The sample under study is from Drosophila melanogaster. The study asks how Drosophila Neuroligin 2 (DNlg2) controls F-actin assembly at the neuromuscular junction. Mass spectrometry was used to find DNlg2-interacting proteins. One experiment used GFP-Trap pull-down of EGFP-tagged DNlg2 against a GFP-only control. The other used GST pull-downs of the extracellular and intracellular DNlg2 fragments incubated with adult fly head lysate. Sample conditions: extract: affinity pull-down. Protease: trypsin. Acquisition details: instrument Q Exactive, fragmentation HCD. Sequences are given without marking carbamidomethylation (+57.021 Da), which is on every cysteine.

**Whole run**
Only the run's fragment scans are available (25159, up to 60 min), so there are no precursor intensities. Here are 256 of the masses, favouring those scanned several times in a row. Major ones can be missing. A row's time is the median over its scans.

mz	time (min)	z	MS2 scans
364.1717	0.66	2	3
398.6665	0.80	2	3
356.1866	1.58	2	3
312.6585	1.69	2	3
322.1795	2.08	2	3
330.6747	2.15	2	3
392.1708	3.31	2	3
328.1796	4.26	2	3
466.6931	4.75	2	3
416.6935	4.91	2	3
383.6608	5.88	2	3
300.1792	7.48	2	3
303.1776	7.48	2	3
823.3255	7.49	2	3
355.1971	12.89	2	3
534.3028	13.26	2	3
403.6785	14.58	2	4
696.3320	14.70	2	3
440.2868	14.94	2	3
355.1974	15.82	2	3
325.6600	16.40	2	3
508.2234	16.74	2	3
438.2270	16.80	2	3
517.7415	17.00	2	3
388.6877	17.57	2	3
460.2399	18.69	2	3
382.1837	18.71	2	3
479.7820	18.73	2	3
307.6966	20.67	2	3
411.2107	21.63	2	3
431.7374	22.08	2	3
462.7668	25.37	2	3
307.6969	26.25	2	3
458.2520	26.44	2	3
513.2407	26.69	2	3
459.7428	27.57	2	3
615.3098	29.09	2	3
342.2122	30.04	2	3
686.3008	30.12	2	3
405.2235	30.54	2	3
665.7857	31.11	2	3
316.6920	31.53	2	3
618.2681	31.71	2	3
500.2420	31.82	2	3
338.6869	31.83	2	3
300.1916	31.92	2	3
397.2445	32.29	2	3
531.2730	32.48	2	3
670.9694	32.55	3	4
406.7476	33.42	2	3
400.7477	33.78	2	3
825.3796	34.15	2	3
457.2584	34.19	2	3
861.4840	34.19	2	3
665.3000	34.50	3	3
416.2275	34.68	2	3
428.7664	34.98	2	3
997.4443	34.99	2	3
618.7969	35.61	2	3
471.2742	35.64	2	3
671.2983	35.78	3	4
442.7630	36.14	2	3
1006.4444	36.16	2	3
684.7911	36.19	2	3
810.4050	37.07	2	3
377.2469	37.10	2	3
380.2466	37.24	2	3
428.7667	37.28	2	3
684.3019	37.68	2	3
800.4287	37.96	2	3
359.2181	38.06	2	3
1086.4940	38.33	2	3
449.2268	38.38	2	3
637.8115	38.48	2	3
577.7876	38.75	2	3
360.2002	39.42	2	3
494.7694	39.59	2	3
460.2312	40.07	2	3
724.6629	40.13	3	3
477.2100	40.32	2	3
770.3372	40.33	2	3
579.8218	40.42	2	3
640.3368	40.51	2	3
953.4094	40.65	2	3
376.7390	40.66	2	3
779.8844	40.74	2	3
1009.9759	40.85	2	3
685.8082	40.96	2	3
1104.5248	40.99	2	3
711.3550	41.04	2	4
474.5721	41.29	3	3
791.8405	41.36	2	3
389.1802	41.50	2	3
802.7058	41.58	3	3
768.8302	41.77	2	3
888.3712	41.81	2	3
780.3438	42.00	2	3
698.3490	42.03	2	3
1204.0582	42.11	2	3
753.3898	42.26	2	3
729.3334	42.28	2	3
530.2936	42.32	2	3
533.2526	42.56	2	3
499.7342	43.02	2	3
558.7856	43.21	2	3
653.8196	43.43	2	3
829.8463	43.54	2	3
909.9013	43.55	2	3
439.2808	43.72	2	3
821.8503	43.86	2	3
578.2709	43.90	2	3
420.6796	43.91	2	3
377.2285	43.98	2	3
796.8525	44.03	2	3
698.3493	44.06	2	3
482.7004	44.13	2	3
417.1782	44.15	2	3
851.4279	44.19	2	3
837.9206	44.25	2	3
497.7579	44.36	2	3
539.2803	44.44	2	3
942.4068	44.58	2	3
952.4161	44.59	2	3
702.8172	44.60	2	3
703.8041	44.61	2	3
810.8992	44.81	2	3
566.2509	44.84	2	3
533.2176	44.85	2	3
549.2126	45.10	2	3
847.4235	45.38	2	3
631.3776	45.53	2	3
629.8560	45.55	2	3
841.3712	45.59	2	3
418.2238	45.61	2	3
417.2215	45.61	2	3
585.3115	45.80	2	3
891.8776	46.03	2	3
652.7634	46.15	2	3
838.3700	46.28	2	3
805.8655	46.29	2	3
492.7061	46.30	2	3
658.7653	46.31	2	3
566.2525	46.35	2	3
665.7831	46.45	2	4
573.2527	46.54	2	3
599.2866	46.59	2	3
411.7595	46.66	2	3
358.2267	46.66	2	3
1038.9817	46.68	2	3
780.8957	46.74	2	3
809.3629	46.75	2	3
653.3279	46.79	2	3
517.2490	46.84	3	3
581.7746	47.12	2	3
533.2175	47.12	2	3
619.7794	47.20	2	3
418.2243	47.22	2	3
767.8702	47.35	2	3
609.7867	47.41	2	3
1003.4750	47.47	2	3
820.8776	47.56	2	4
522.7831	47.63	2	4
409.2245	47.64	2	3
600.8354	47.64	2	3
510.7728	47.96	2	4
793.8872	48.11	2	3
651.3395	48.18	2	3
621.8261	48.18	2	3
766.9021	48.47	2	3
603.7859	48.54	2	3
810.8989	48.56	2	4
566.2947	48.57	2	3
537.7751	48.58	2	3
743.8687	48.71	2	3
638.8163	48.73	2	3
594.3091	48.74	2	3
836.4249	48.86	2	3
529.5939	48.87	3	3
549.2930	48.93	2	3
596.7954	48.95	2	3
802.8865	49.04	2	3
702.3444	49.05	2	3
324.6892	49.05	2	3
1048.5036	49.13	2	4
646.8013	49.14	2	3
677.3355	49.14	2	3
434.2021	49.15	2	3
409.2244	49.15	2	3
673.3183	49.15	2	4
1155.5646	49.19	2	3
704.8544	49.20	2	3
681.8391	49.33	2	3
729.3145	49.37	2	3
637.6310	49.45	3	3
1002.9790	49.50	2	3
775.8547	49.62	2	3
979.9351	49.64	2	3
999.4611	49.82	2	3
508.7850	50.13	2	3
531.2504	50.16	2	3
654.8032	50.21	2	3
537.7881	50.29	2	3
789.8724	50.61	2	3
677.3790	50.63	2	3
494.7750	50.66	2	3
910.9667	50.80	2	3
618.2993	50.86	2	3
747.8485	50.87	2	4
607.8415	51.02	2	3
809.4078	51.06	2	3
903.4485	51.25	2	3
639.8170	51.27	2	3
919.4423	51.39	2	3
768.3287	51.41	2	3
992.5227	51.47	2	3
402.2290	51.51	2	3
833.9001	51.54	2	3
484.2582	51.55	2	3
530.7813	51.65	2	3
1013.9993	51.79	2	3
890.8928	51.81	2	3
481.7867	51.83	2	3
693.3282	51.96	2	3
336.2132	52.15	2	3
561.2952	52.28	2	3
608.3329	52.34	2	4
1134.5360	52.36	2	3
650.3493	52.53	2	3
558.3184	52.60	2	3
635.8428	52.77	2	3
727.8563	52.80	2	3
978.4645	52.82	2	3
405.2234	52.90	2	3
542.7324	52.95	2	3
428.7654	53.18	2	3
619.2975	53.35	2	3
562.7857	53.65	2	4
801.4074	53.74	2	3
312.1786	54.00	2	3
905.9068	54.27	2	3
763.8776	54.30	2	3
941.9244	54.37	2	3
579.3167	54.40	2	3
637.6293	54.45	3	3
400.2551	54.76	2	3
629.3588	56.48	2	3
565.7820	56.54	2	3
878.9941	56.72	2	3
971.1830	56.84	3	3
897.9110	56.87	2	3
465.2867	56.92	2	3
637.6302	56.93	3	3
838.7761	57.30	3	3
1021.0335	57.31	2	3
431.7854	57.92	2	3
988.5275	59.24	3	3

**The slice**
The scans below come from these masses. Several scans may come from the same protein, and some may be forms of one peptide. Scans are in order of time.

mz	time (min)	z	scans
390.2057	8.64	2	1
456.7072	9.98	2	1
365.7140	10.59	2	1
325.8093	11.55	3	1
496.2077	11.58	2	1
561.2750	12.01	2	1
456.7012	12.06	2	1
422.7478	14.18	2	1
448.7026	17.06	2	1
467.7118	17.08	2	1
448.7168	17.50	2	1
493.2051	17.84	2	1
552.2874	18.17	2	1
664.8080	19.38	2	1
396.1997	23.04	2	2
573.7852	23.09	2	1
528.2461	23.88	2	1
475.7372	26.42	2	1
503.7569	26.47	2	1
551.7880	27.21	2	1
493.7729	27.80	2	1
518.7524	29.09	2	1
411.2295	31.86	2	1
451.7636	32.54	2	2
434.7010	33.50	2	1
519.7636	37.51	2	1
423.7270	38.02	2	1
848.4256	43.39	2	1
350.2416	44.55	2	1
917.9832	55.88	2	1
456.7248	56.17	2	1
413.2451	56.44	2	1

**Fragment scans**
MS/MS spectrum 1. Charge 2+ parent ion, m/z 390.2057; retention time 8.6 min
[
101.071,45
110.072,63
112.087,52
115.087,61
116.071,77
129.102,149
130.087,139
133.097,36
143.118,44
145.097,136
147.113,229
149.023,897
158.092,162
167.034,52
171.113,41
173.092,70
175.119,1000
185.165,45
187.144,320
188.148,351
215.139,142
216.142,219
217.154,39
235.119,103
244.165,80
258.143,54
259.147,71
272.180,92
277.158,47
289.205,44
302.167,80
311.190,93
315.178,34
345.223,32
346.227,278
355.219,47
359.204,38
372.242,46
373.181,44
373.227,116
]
Annotation: none
Match: no reliable match

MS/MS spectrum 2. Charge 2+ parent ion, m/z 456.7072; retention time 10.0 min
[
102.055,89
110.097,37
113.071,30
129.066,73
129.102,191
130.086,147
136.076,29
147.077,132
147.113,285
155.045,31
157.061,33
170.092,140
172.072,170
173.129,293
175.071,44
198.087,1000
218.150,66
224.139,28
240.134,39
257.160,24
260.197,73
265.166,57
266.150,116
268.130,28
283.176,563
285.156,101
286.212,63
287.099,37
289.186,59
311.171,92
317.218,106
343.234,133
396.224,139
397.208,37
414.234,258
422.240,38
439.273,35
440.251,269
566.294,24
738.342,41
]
Annotation:
y1-H2O	129.102
y1-NH3	130.086
imm Y	136.076
a2	147.077
y1	147.113
b2-H2O	157.061
b2	175.071
y2	218.150
y3	289.186
y5	566.294
y7	738.342
Match: SSGDNYAAK
Estimated probability: 0.99

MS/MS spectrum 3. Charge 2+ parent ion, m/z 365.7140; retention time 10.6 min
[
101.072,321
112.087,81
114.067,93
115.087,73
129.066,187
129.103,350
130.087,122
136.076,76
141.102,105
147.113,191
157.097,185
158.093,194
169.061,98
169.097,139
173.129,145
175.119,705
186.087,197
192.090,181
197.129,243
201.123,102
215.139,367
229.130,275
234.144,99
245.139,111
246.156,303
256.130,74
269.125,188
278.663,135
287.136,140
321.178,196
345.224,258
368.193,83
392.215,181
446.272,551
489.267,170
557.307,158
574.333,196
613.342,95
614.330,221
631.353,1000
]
Annotation:
imm Q	101.072
imm R-NH3	112.087
a2	129.103
b2	157.097
y1-NH3	158.093
TV-CO internal	173.129
y1	175.119
GQ internal	186.087
TV internal	201.123
y2-NH3	229.130
y2	246.156
GQT-H2O internal	269.125
y5-H2O++	278.663
GQT internal	287.136
y3	345.224
b4-H2O	368.193
y4	446.272
y5-NH3	557.307
y5	574.333
y6-H2O	613.342
y6-NH3	614.330
y6	631.353
Match: VGQTVAR
Estimated probability: 0.99

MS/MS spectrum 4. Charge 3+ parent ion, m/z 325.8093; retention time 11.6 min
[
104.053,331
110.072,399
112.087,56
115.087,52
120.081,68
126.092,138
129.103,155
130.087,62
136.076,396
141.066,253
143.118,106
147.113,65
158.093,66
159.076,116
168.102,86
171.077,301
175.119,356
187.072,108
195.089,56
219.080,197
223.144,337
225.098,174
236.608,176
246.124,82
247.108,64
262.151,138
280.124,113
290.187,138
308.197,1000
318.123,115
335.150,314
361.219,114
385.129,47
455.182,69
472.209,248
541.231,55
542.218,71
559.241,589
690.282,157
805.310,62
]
Annotation:
imm M	104.053
imm H	110.072
imm R-NH3	112.087
a2	143.118
y1-NH3	158.093
AD-CO internal	159.076
y1	175.119
AD internal	187.072
MS internal	219.080
SH internal	225.098
y3++	236.608
y4++	280.124
y2-NH3	318.123
y2	335.150
SHC internal	385.129
y3-NH3	455.182
y3	472.209
y4-H2O	541.231
y4-NH3	542.218
y4	559.241
y5	690.282
y6	805.310
Match: VADMSHCR
Estimated probability: 0.99

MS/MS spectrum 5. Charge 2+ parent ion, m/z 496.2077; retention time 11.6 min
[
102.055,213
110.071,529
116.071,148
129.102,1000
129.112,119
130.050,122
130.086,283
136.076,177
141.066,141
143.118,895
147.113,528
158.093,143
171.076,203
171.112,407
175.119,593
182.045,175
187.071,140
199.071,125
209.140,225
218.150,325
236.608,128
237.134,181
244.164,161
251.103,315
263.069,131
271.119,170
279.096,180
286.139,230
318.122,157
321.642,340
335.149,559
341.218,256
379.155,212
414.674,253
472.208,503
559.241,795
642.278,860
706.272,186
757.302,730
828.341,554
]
Against scan 4, this peptide measures about 15.99 Da heavier. Recurring here: scan 4's y1, y2, y3 and y4. Moved by the same mass: that scan's y5 to 706.272.
Annotation:
imm H	110.071
imm R	129.112
a2	143.118
y1-NH3	158.093
b2	171.112
y1	175.119
y4-H2O++	271.119
b3	286.139
y2-NH3	318.122
y2	335.149
y3	472.208
y4	559.241
y5-CH4SO	642.278
y5	706.272
y6-CH4SO	757.302
y7-CH4SO	828.341
Match: VADM(ox)SHCR
Estimated probability: 0.99

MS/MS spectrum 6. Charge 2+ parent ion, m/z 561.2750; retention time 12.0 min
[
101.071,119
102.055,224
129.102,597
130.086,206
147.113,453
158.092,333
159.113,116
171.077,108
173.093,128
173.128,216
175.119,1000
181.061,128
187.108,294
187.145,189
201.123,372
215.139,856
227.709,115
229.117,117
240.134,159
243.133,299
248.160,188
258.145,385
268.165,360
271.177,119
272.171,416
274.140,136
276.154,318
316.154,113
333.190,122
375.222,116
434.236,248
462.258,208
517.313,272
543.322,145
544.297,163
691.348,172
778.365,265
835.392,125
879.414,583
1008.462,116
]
Annotation:
imm Q	101.071
imm E	102.055
y1-NH3	158.092
y1	175.119
a2	215.139
b2	243.133
y3	333.190
y4	434.236
y6	691.348
y7	778.365
y8	879.414
y9	1008.462
Match: LETSEQTTGR
Estimated probability: 0.99

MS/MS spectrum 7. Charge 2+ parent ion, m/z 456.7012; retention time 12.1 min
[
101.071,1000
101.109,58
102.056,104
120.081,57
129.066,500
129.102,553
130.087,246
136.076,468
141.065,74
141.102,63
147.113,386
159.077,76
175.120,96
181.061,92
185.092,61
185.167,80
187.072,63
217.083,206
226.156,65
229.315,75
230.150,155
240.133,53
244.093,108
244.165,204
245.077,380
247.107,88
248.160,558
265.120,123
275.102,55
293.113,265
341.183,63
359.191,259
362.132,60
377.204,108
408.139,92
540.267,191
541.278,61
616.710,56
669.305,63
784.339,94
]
Annotation:
a2	101.071
imm K	101.109
imm E	102.056
b2	129.066
y1-H2O	129.102
y1-NH3	130.087
imm Y	136.076
y1	147.113
AD-CO internal	159.077
AD internal	187.072
DE-CO internal	217.083
y2-H2O	230.150
b3	244.093
DE internal	245.077
y2	248.160
EY-CO internal	265.120
EY-H2O internal	275.102
EY internal	293.113
y3-H2O	359.191
y3	377.204
DEY internal	408.139
y4	540.267
y5	669.305
y6	784.339
Match: GADEYETK
Estimated probability: 0.99

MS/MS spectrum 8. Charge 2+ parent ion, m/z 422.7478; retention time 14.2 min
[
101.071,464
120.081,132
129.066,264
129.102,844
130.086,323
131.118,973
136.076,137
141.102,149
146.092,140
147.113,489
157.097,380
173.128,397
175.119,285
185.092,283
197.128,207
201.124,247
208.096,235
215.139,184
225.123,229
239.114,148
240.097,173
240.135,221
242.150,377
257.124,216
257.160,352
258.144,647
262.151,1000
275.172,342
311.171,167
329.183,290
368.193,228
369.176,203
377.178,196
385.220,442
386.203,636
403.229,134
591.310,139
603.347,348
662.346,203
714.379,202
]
Annotation:
imm Q	101.071
y1-H2O	129.102
y1-NH3	130.086
y1	147.113
b2-NH3	225.123
b2	242.150
y2-H2O	257.160
y2-NH3	258.144
y2	275.172
b3-H2O	311.171
b3	329.183
y3-H2O	385.220
y3-NH3	386.203
y3	403.229
y5	603.347
y6-NH3	714.379
Match: LQSIQQK
Estimated probability: 0.99

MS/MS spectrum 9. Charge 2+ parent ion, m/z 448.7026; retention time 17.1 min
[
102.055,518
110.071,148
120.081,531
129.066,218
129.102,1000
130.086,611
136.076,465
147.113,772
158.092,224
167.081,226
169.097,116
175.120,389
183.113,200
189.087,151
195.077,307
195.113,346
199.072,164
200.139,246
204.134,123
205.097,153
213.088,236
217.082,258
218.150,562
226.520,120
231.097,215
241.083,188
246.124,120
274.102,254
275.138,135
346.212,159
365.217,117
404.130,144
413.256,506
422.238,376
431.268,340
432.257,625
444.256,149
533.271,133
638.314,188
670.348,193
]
Annotation:
a1	102.055
imm F	120.081
y1-H2O	129.102
y1-NH3	130.086
y1	147.113
y2-H2O	200.139
y2	218.150
a2	231.097
b2-H2O	241.083
SEG internal	274.102
y3	365.217
y4	422.238
y5-H2O	533.271
y6	638.314
Match: EESEGFAK
Estimated probability: 0.99

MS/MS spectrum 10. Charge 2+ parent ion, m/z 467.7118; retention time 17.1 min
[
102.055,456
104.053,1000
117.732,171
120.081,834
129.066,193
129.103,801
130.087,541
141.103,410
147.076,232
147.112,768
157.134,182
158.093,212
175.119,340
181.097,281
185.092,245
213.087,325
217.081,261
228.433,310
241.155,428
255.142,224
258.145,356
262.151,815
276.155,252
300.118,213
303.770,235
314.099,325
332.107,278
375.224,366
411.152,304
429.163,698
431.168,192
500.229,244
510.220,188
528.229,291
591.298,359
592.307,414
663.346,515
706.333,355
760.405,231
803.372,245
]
Annotation:
imm E	102.055
imm M	104.053
y1-H2O	129.103
y1-NH3	130.087
y1	147.112
y2-H2O	258.145
y2	276.155
PDS internal	300.118
DSE-H2O internal	314.099
DSE internal	332.107
y3	375.224
PDSE internal	429.163
PDSEV internal	528.229
y5	591.298
y6	706.333
y7	803.372
Match: MPDSEVEK
Estimated probability: 0.99

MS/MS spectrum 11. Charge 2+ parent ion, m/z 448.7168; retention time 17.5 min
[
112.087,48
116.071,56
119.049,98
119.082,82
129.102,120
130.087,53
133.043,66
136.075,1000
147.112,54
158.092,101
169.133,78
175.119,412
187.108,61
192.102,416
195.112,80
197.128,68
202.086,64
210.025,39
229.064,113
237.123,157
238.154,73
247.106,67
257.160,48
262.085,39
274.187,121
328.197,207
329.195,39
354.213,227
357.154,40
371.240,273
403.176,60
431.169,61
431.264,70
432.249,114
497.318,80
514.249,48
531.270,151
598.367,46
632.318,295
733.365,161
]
Annotation:
imm R-NH3	112.087
imm C(cam)	133.043
imm Y	136.075
y1-NH3	158.092
PV-CO internal	169.133
y1	175.119
PV internal	197.128
a2	237.123
b2-H2O	247.106
y2-NH3	257.160
TC internal	262.085
y2	274.187
y3-NH3	354.213
y3	371.240
y4-NH3	514.249
y4	531.270
y5	632.318
y6	733.365
Match: YTTCPVR
Estimated probability: 0.99

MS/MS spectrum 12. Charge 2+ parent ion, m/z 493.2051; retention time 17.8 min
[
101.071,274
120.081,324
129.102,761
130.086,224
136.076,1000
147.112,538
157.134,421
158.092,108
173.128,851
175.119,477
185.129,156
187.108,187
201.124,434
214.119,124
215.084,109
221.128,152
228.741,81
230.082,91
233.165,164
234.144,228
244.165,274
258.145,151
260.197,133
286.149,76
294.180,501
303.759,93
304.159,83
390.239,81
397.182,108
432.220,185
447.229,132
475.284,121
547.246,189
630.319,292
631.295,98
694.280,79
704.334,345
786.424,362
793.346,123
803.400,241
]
Annotation:
a2	101.071
imm Y	136.076
y1-NH3	158.092
y1	175.119
y2-H2O	286.149
y2	304.159
y3	432.220
y4	547.246
y5	694.280
y6-CH4SO	793.346
Match: GAYM(ox)DQER
Estimated probability: 0.99

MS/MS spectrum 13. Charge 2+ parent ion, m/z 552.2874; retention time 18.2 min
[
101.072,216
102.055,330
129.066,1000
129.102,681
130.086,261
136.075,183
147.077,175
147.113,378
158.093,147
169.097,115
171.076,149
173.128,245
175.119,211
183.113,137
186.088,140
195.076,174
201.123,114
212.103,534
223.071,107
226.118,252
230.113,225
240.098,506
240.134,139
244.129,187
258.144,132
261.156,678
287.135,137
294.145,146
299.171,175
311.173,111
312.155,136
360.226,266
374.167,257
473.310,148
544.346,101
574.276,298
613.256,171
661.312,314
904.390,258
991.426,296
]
Annotation:
imm Q	101.072
a1	102.055
y1-H2O	129.102
y1-NH3	130.086
y1	147.113
a2	230.113
b2-H2O	240.098
y2-NH3	244.129
y2	261.156
TNA internal	287.135
NAL internal	299.171
y3	360.226
STNA internal	374.167
y4	473.310
y5	544.346
b6-H2O	613.256
Match: EQSTNALVNK
Estimated probability: 0.99

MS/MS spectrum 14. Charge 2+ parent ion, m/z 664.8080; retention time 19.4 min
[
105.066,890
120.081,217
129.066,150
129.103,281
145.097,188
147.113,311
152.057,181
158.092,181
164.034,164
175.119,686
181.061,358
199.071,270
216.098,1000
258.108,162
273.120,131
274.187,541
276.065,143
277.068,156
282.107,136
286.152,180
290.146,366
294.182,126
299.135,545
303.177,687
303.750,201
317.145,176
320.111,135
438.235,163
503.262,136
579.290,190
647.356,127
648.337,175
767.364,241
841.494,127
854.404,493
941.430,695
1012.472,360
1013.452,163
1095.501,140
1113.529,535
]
Annotation:
imm F	120.081
y1-NH3	158.092
y1	175.119
b2-NH3	199.071
b2	216.098
EQ internal	258.108
y2-NH3	286.152
b3-H2O	299.135
y2	303.177
b3	317.145
y4	579.290
y6	767.364
y7	854.404
y8	941.430
y9	1012.472
y10-H2O	1095.501
y10	1113.529
Match: SQTASSTSFEQR
Estimated probability: 0.99

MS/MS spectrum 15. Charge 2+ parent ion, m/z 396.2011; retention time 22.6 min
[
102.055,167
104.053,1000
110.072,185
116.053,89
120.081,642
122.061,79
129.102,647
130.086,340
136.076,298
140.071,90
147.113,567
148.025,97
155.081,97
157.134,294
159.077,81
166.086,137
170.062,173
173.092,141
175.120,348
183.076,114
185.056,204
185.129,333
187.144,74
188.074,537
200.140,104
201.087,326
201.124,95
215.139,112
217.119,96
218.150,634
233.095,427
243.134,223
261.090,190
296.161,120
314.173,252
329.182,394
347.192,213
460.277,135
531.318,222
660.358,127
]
Annotation:
imm E	102.055
imm M	104.053
y1-H2O	129.102
y1-NH3	130.086
y1	147.113
AL-CO internal	157.134
EA-CO internal	173.092
EA-H2O internal	183.076
AL internal	185.129
y2-H2O	200.140
EA internal	201.087
y2-NH3	201.124
LE-CO internal	215.139
y2	218.150
a2	233.095
LE internal	243.134
b2	261.090
EAL-H2O internal	296.161
EAL internal	314.173
y3-H2O	329.182
y3	347.192
y4	460.277
y5	531.318
y6	660.358
Match: MEALEAK
Estimated probability: 0.99

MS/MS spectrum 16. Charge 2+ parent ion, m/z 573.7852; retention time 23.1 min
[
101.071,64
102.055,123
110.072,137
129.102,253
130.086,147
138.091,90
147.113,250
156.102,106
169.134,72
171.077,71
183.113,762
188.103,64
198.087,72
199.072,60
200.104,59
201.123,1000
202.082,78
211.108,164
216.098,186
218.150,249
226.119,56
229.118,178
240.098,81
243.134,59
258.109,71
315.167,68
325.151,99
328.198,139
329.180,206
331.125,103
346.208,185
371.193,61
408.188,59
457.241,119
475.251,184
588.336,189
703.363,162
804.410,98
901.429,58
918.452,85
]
Annotation:
imm Q	101.071
a1	102.055
y1-H2O	129.102
y1-NH3	130.086
y1	147.113
NT-CO internal	188.103
NT-H2O internal	198.087
QA internal	200.104
a2	201.123
b2-H2O	211.108
NT internal	216.098
y2	218.150
b2	229.118
EQ-H2O internal	240.098
LE internal	243.134
EQ internal	258.109
a3	315.167
b3-H2O	325.151
y3-H2O	328.198
y3-NH3	329.180
NTD internal	331.125
y3	346.208
LEQ internal	371.193
y4-H2O	457.241
y4	475.251
y5	588.336
y6	703.363
y7	804.410
y8-NH3	901.429
y8	918.452
Match: EVNTDLEQAK
Estimated probability: 0.99

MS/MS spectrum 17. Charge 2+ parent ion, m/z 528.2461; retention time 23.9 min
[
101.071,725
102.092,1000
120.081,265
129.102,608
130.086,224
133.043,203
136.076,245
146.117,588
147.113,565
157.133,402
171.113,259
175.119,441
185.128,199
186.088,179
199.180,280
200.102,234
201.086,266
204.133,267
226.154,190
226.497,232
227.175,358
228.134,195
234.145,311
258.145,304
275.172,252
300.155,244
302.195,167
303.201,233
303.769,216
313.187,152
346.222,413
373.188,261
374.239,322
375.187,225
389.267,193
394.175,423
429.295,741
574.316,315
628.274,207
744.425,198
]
Annotation:
imm Q	101.071
imm F	120.081
y1-H2O	129.102
y1-NH3	130.086
imm C(cam)	133.043
y1	147.113
b2	171.113
y2	234.145
y3	394.175
y5	628.274
Match: IGQESFCSK
Estimated probability: 0.99

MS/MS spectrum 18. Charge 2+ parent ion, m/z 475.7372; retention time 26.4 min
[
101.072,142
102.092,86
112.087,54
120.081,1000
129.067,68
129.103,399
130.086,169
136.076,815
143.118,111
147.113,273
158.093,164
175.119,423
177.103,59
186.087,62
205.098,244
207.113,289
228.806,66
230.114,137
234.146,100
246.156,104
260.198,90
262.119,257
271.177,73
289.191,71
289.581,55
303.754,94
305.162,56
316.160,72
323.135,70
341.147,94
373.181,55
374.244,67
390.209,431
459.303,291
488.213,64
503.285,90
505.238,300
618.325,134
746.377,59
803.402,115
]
Annotation:
GA-CO internal	101.072
imm R-NH3	112.087
imm F	120.081
GA internal	129.067
y1-NH3	158.093
y1	175.119
a2	177.103
GGA internal	186.087
b2	205.098
y2	246.156
b3	262.119
y3-NH3	316.160
y4-NH3	373.181
y4	390.209
y5-NH3	488.213
y5	505.238
y6	618.325
y8	746.377
y9	803.402
Match: FGGALDGSAR
Estimated probability: 0.99

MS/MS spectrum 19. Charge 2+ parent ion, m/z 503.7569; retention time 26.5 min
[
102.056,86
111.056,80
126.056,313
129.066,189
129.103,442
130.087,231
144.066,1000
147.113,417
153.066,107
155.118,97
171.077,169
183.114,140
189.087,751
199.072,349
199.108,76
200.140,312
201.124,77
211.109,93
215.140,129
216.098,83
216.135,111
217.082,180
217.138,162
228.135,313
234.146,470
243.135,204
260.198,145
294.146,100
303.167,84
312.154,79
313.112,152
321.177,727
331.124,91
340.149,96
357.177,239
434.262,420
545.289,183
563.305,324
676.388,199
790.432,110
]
Annotation:
imm E	102.056
y1-H2O	129.103
y1-NH3	130.087
y1	147.113
LS-H2O internal	183.114
a2	189.087
b2-H2O	199.072
NL-CO internal	200.140
LS internal	201.124
LE-CO internal	215.140
TN internal	216.098
y2-H2O	216.135
b2	217.082
NL internal	228.135
y2	234.146
LE internal	243.135
y3-H2O	303.167
b3-H2O	313.112
y3	321.177
b3	331.124
NLE internal	357.177
y4	434.262
y5-H2O	545.289
y5	563.305
y6	676.388
y7	790.432
Match: DTNLELSSK
Estimated probability: 0.99

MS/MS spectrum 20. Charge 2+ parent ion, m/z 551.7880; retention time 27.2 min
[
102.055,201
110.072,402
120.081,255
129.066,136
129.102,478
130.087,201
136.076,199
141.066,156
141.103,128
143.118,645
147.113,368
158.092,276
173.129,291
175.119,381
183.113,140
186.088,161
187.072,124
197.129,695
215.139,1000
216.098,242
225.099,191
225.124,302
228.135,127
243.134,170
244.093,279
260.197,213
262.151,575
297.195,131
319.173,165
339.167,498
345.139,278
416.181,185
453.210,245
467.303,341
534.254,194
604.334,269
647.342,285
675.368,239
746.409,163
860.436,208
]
Annotation:
a1	102.055
y1-H2O	129.102
y1-NH3	130.087
y1	147.113
a2	215.139
b2-H2O	225.124
b2	243.134
y2	260.197
b3-H2O	339.167
TNE internal	345.139
ATNE internal	416.181
y5	604.334
y6	675.368
y7	746.409
Match: ELNAATNEIK
Estimated probability: 0.99

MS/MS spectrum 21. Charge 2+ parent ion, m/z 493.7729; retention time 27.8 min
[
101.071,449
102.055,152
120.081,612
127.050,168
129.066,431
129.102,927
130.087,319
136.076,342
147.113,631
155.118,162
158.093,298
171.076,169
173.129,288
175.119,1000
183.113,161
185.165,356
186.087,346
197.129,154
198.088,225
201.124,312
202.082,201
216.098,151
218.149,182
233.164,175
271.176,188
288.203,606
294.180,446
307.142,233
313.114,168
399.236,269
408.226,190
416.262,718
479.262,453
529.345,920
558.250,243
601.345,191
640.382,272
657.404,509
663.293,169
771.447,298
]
Annotation:
a2	101.071
b2	129.066
y1-NH3	158.093
y1	175.119
b3-H2O	198.088
SN internal	202.082
b3	216.098
y2-NH3	271.176
y2	288.203
b4-NH3	313.114
y3-NH3	399.236
y3	416.262
y4	529.345
y5-NH3	640.382
y5	657.404
y6	771.447
Match: AGSNQLQLR
Estimated probability: 0.99

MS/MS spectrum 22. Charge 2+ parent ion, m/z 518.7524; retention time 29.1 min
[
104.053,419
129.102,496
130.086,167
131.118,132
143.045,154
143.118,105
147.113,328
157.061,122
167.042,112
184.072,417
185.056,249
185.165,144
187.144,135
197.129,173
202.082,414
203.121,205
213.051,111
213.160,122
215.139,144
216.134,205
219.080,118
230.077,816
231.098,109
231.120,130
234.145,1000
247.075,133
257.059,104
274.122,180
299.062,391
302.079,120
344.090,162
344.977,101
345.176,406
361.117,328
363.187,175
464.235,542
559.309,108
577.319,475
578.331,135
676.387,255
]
Annotation:
imm M	104.053
y1-H2O	129.102
y1-NH3	130.086
y1	147.113
VL-CO internal	185.165
LT-CO internal	187.144
LT-H2O internal	197.129
a2	202.082
b2-NH3	213.051
VL internal	213.160
LT internal	215.139
y2-H2O	216.134
DM-CO internal	219.080
b2	230.077
TE internal	231.098
y2	234.145
DM internal	247.075
b3-NH3	344.090
y3-H2O	345.176
b3	361.117
y3	363.187
y4	464.235
y5-H2O	559.309
y5	577.319
y6	676.387
Match: NDMVLTESK
Estimated probability: 0.99

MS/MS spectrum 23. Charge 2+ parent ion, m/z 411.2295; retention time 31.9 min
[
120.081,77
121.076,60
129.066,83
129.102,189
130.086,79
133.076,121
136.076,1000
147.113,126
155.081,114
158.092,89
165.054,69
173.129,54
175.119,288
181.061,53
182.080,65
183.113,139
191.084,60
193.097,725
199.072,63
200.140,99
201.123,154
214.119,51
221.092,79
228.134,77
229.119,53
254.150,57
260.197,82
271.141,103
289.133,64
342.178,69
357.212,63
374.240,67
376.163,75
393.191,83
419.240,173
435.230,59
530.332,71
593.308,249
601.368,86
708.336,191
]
Annotation:
AG internal	129.066
y1-H2O	129.102
y1-NH3	130.086
imm Y	136.076
y1	147.113
a2	193.097
NL-CO internal	200.140
VN internal	214.119
b2	221.092
NL internal	228.134
y2	260.197
GVN internal	271.141
AGVN internal	342.178
y3-NH3	357.212
y3	374.240
y5	530.332
y6	601.368
Match: GYAGVNLK
Estimated probability: 0.98

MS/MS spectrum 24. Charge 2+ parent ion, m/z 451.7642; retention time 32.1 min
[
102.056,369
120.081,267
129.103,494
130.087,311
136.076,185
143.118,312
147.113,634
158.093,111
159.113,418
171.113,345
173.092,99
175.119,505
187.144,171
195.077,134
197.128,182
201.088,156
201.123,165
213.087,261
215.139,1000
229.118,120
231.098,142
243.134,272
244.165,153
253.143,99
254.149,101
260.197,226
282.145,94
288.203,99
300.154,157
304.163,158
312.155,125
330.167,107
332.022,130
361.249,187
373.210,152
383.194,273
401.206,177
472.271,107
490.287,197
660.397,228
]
Annotation:
imm E	102.056
y1-H2O	129.103
y1-NH3	130.087
y1	147.113
a2	215.139
b2	243.134
y2	260.197
EAV-H2O internal	282.145
EAV internal	300.154
VET-H2O internal	312.155
VET internal	330.167
y3	361.249
AVET internal	401.206
y4	490.287
y6	660.397
Match: LEAVETIK
Estimated probability: 0.99

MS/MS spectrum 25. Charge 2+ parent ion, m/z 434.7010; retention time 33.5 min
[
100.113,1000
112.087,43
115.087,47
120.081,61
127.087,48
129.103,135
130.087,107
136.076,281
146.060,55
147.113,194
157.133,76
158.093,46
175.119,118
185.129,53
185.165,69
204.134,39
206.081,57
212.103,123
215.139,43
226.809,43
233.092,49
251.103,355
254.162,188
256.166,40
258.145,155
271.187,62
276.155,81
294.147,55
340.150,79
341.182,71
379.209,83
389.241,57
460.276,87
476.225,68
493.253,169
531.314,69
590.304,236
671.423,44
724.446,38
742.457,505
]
Annotation:
imm R-NH3	112.087
imm F	120.081
imm Y	136.076
y1-NH3	158.093
y1	175.119
a2	251.103
y3	379.209
y4-NH3	476.225
y4	493.253
y5	590.304
Match: DYPNFGR
Estimated probability: 0.95

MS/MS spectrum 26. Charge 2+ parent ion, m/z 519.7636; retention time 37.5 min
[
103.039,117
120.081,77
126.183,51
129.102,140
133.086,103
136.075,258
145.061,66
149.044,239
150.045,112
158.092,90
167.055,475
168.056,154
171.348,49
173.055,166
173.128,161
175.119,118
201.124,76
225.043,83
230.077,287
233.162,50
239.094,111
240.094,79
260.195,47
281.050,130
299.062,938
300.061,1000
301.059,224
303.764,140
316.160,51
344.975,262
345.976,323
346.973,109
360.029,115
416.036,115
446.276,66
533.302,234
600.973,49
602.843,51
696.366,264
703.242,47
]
Annotation:
imm Y	136.075
a2	145.061
y1-NH3	158.092
b2	173.055
y1	175.119
b3	230.077
y3-NH3	316.160
y4	446.276
y5	533.302
y6	696.366
Match: DGGLYSISAR
Estimated probability: 0.99

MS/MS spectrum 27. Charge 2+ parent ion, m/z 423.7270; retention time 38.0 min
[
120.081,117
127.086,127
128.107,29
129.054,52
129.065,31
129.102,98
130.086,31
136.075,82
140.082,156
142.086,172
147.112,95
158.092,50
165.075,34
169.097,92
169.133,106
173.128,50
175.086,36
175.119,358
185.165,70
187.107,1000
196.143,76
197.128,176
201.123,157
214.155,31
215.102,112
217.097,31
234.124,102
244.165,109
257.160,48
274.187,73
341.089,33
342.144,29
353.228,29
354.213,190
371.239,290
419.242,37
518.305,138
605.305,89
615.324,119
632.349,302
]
Annotation:
imm F	120.081
y1-NH3	158.092
PV-CO internal	169.133
y1	175.119
a2	187.107
PV internal	197.128
b2	215.102
y2-NH3	257.160
y2	274.187
y3-H2O	353.228
y3-NH3	354.213
y3	371.239
y4	518.305
y5-NH3	615.324
y5	632.349
Match: DVNFPVR
Estimated probability: 0.99

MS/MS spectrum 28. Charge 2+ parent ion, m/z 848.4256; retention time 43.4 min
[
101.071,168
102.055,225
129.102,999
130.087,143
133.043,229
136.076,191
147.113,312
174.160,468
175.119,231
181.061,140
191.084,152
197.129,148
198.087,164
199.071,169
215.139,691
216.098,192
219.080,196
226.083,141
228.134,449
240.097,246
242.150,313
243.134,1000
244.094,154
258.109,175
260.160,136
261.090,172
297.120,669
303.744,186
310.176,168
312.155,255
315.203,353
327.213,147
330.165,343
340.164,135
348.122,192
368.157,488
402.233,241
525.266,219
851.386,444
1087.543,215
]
Annotation:
imm Q	101.071
imm E	102.055
y1	175.119
b3	297.120
a4	340.164
b4	368.157
y9	1087.543
Match: (pyro)-QANALQSQLQEAQQR
Estimated probability: 0.25

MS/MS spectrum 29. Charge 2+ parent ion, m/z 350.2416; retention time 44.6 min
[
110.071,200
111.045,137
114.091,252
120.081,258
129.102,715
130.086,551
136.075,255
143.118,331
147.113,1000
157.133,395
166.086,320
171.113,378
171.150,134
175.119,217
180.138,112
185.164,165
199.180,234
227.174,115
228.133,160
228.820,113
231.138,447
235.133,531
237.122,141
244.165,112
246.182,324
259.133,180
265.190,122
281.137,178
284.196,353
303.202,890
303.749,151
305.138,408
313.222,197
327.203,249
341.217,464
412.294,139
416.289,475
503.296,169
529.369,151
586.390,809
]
Annotation:
y1-H2O	129.102
y1-NH3	130.086
a2	143.118
y1	147.113
b2	171.113
LI-CO internal	199.180
LI internal	227.174
y2	246.182
y5++	265.190
b3	284.196
y3	303.202
GLIG internal	341.217
y4	416.289
y5	529.369
y6	586.390
Match: LGLIGVK
Estimated probability: 0.99

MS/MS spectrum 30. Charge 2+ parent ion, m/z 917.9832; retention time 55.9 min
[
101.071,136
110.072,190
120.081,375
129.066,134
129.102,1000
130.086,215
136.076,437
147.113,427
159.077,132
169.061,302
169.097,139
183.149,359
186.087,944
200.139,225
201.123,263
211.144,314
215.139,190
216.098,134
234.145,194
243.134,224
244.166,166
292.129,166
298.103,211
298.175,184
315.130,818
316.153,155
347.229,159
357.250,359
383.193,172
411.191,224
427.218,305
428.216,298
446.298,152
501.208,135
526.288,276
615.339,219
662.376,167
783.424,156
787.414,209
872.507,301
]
Annotation:
imm Q	101.071
AG internal	129.066
y1-H2O	129.102
y1-NH3	130.086
imm Y	136.076
y1	147.113
b2-NH3	169.061
PI-CO internal	183.149
b2	186.087
IS internal	201.123
PI internal	211.144
EL-CO internal	215.139
y2	234.145
EL internal	243.134
YAG internal	292.129
b3-NH3	298.103
PIS internal	298.175
b3	315.130
y3	347.229
b4-NH3	411.191
PISE internal	427.218
b4	428.216
y4	446.298
PISEV internal	526.288
y6	662.376
y8	872.507
Match: GQELIYAGMPISEVLSK
Estimated probability: 0.99

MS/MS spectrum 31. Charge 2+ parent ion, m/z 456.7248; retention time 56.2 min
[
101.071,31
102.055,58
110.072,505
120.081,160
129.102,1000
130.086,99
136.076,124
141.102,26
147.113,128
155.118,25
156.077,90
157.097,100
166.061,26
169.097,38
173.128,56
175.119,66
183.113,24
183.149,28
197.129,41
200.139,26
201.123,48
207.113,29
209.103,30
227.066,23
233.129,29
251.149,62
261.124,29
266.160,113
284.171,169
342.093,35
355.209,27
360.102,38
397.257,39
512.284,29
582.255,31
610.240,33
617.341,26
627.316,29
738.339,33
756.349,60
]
Annotation:
imm E	102.055
imm H	110.072
a2	129.102
y1-NH3	130.086
y1	147.113
b2	157.097
LH internal	251.149
y2-H2O	266.160
y2	284.171
EDD-H2O internal	342.093
EDD internal	360.102
y3	397.257
y4	512.284
y5	627.316
y6-H2O	738.339
y6	756.349
Match: GVEDDLHK
Estimated probability: 0.99

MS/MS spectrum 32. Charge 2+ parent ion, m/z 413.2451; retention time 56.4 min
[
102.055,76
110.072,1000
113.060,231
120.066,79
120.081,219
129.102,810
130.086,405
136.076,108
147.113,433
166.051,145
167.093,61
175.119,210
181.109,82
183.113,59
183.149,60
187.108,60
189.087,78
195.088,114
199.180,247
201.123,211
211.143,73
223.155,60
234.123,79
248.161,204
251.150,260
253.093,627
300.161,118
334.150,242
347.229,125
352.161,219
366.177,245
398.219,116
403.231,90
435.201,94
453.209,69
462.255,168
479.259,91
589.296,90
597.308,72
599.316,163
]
Annotation:
imm H	110.072
y1-H2O	129.102
y1-NH3	130.086
y1	147.113
a2	199.180
y2	248.161
y5++	300.161
y3	347.229
HDV internal	352.161
LHD internal	366.177
HDVT internal	453.209
y4	462.255
b4	479.259
y5	599.316
Match: LLHDVTK
Estimated probability: 0.99

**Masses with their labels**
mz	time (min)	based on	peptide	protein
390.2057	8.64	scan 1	unknown	-
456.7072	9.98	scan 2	SSGDNYAAK	Obsc
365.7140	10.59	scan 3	VGQTVAR	Obsc
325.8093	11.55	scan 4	VADMSHCR	me31B
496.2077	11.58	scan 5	VADM(ox)SHCR	me31B
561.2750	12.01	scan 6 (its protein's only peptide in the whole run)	LETSEQTTGR	MKP-like (rests on one peptide)
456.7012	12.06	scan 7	GADEYETK	Obsc
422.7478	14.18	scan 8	LQSIQQK	Arc42
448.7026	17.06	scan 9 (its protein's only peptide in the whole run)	EESEGFAK	tho2 (rests on one peptide)
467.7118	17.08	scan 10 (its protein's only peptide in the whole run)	MPDSEVEK	TyrRS-m (rests on one peptide)
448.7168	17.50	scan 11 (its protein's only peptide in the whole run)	YTTCPVR	Npc2h (rests on one peptide)
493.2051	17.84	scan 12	GAYM(ox)DQER	slgA
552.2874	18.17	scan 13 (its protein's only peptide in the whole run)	EQSTNALVNK	RE14563p (Q6GKZ8) (rests on one peptide)
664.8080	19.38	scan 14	SQTASSTSFEQR	Vav
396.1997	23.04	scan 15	MEALEAK	LD32453p (Q4QQB8)
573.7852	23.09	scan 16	EVNTDLEQAK	slgA
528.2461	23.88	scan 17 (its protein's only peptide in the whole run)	IGQESFCSK	p115 (rests on one peptide)
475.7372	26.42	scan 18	FGGALDGSAR	ATP-citrate synthase (Q6AWP8)
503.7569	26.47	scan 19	DTNLELSSK	eIF3m
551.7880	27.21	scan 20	ELNAATNEIK	LD32453p (Q4QQB8)
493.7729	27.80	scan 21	AGSNQLQLR	Vav
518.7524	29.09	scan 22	NDMVLTESK	Obsc
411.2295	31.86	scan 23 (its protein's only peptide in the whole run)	GYAGVNLK	smp-30 (rests on one peptide)
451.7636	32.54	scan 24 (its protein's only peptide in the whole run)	LEAVETIK	Aminopeptidase (A9UNG9) (rests on one peptide)
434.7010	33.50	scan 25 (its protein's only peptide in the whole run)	DYPNFGR	Reg-2 (rests on one peptide)
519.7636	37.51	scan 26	DGGLYSISAR	Obsc
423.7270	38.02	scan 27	DVNFPVR	Obsc
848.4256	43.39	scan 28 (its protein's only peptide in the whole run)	(pyro)-QANALQSQLQEAQQR (only a guess)	alt, if the peptide is right (rests on one peptide)
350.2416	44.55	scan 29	LGLIGVK	ATP-citrate synthase (Q6AWP8)
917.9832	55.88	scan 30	GQELIYAGMPISEVLSK	ATP-citrate synthase (Q6AWP8)
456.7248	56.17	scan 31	GVEDDLHK	eIF3m
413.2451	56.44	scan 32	LLHDVTK	eIF3m

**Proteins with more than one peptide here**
- Scans 2, 3, 7, 22, 26 and 27: 6 peptides of Protein Obscurin (Obsc, A8DYP0). These scans cover residues 3134-3143, 3207-3215, 3556-3562, 3690-3698, 3733-3739 and 4096-4103 of its 4218 residues.
- Scans 12 and 16: 2 peptides of Proline dehydrogenase 1, mitochondrial (slgA, Q04499). These scans cover residues 490-499 and 512-519 of its 681 residues.
- Scans 14 and 21: 2 peptides of Protein vav (Vav, Q9NHV9). These scans cover residues 206-217 and 741-749 of its 793 residues.
- Scans 15 and 20: 2 peptides of LD32453p (Q4QQB8). These scans cover residues 799-808 and 940-946 of its 1190 residues.
- Scans 18, 29 and 30: 3 peptides of ATP-citrate synthase (Q6AWP8). These scans cover residues 69-75, 861-877 and 947-956 of its 1112 residues.
- Scans 19, 31 and 32: 3 peptides of Eukaryotic translation initiation factor 3 subunit M (eIF3m, Q7JVI3). These scans cover residues 38-45 and 169-184 of its 387 residues.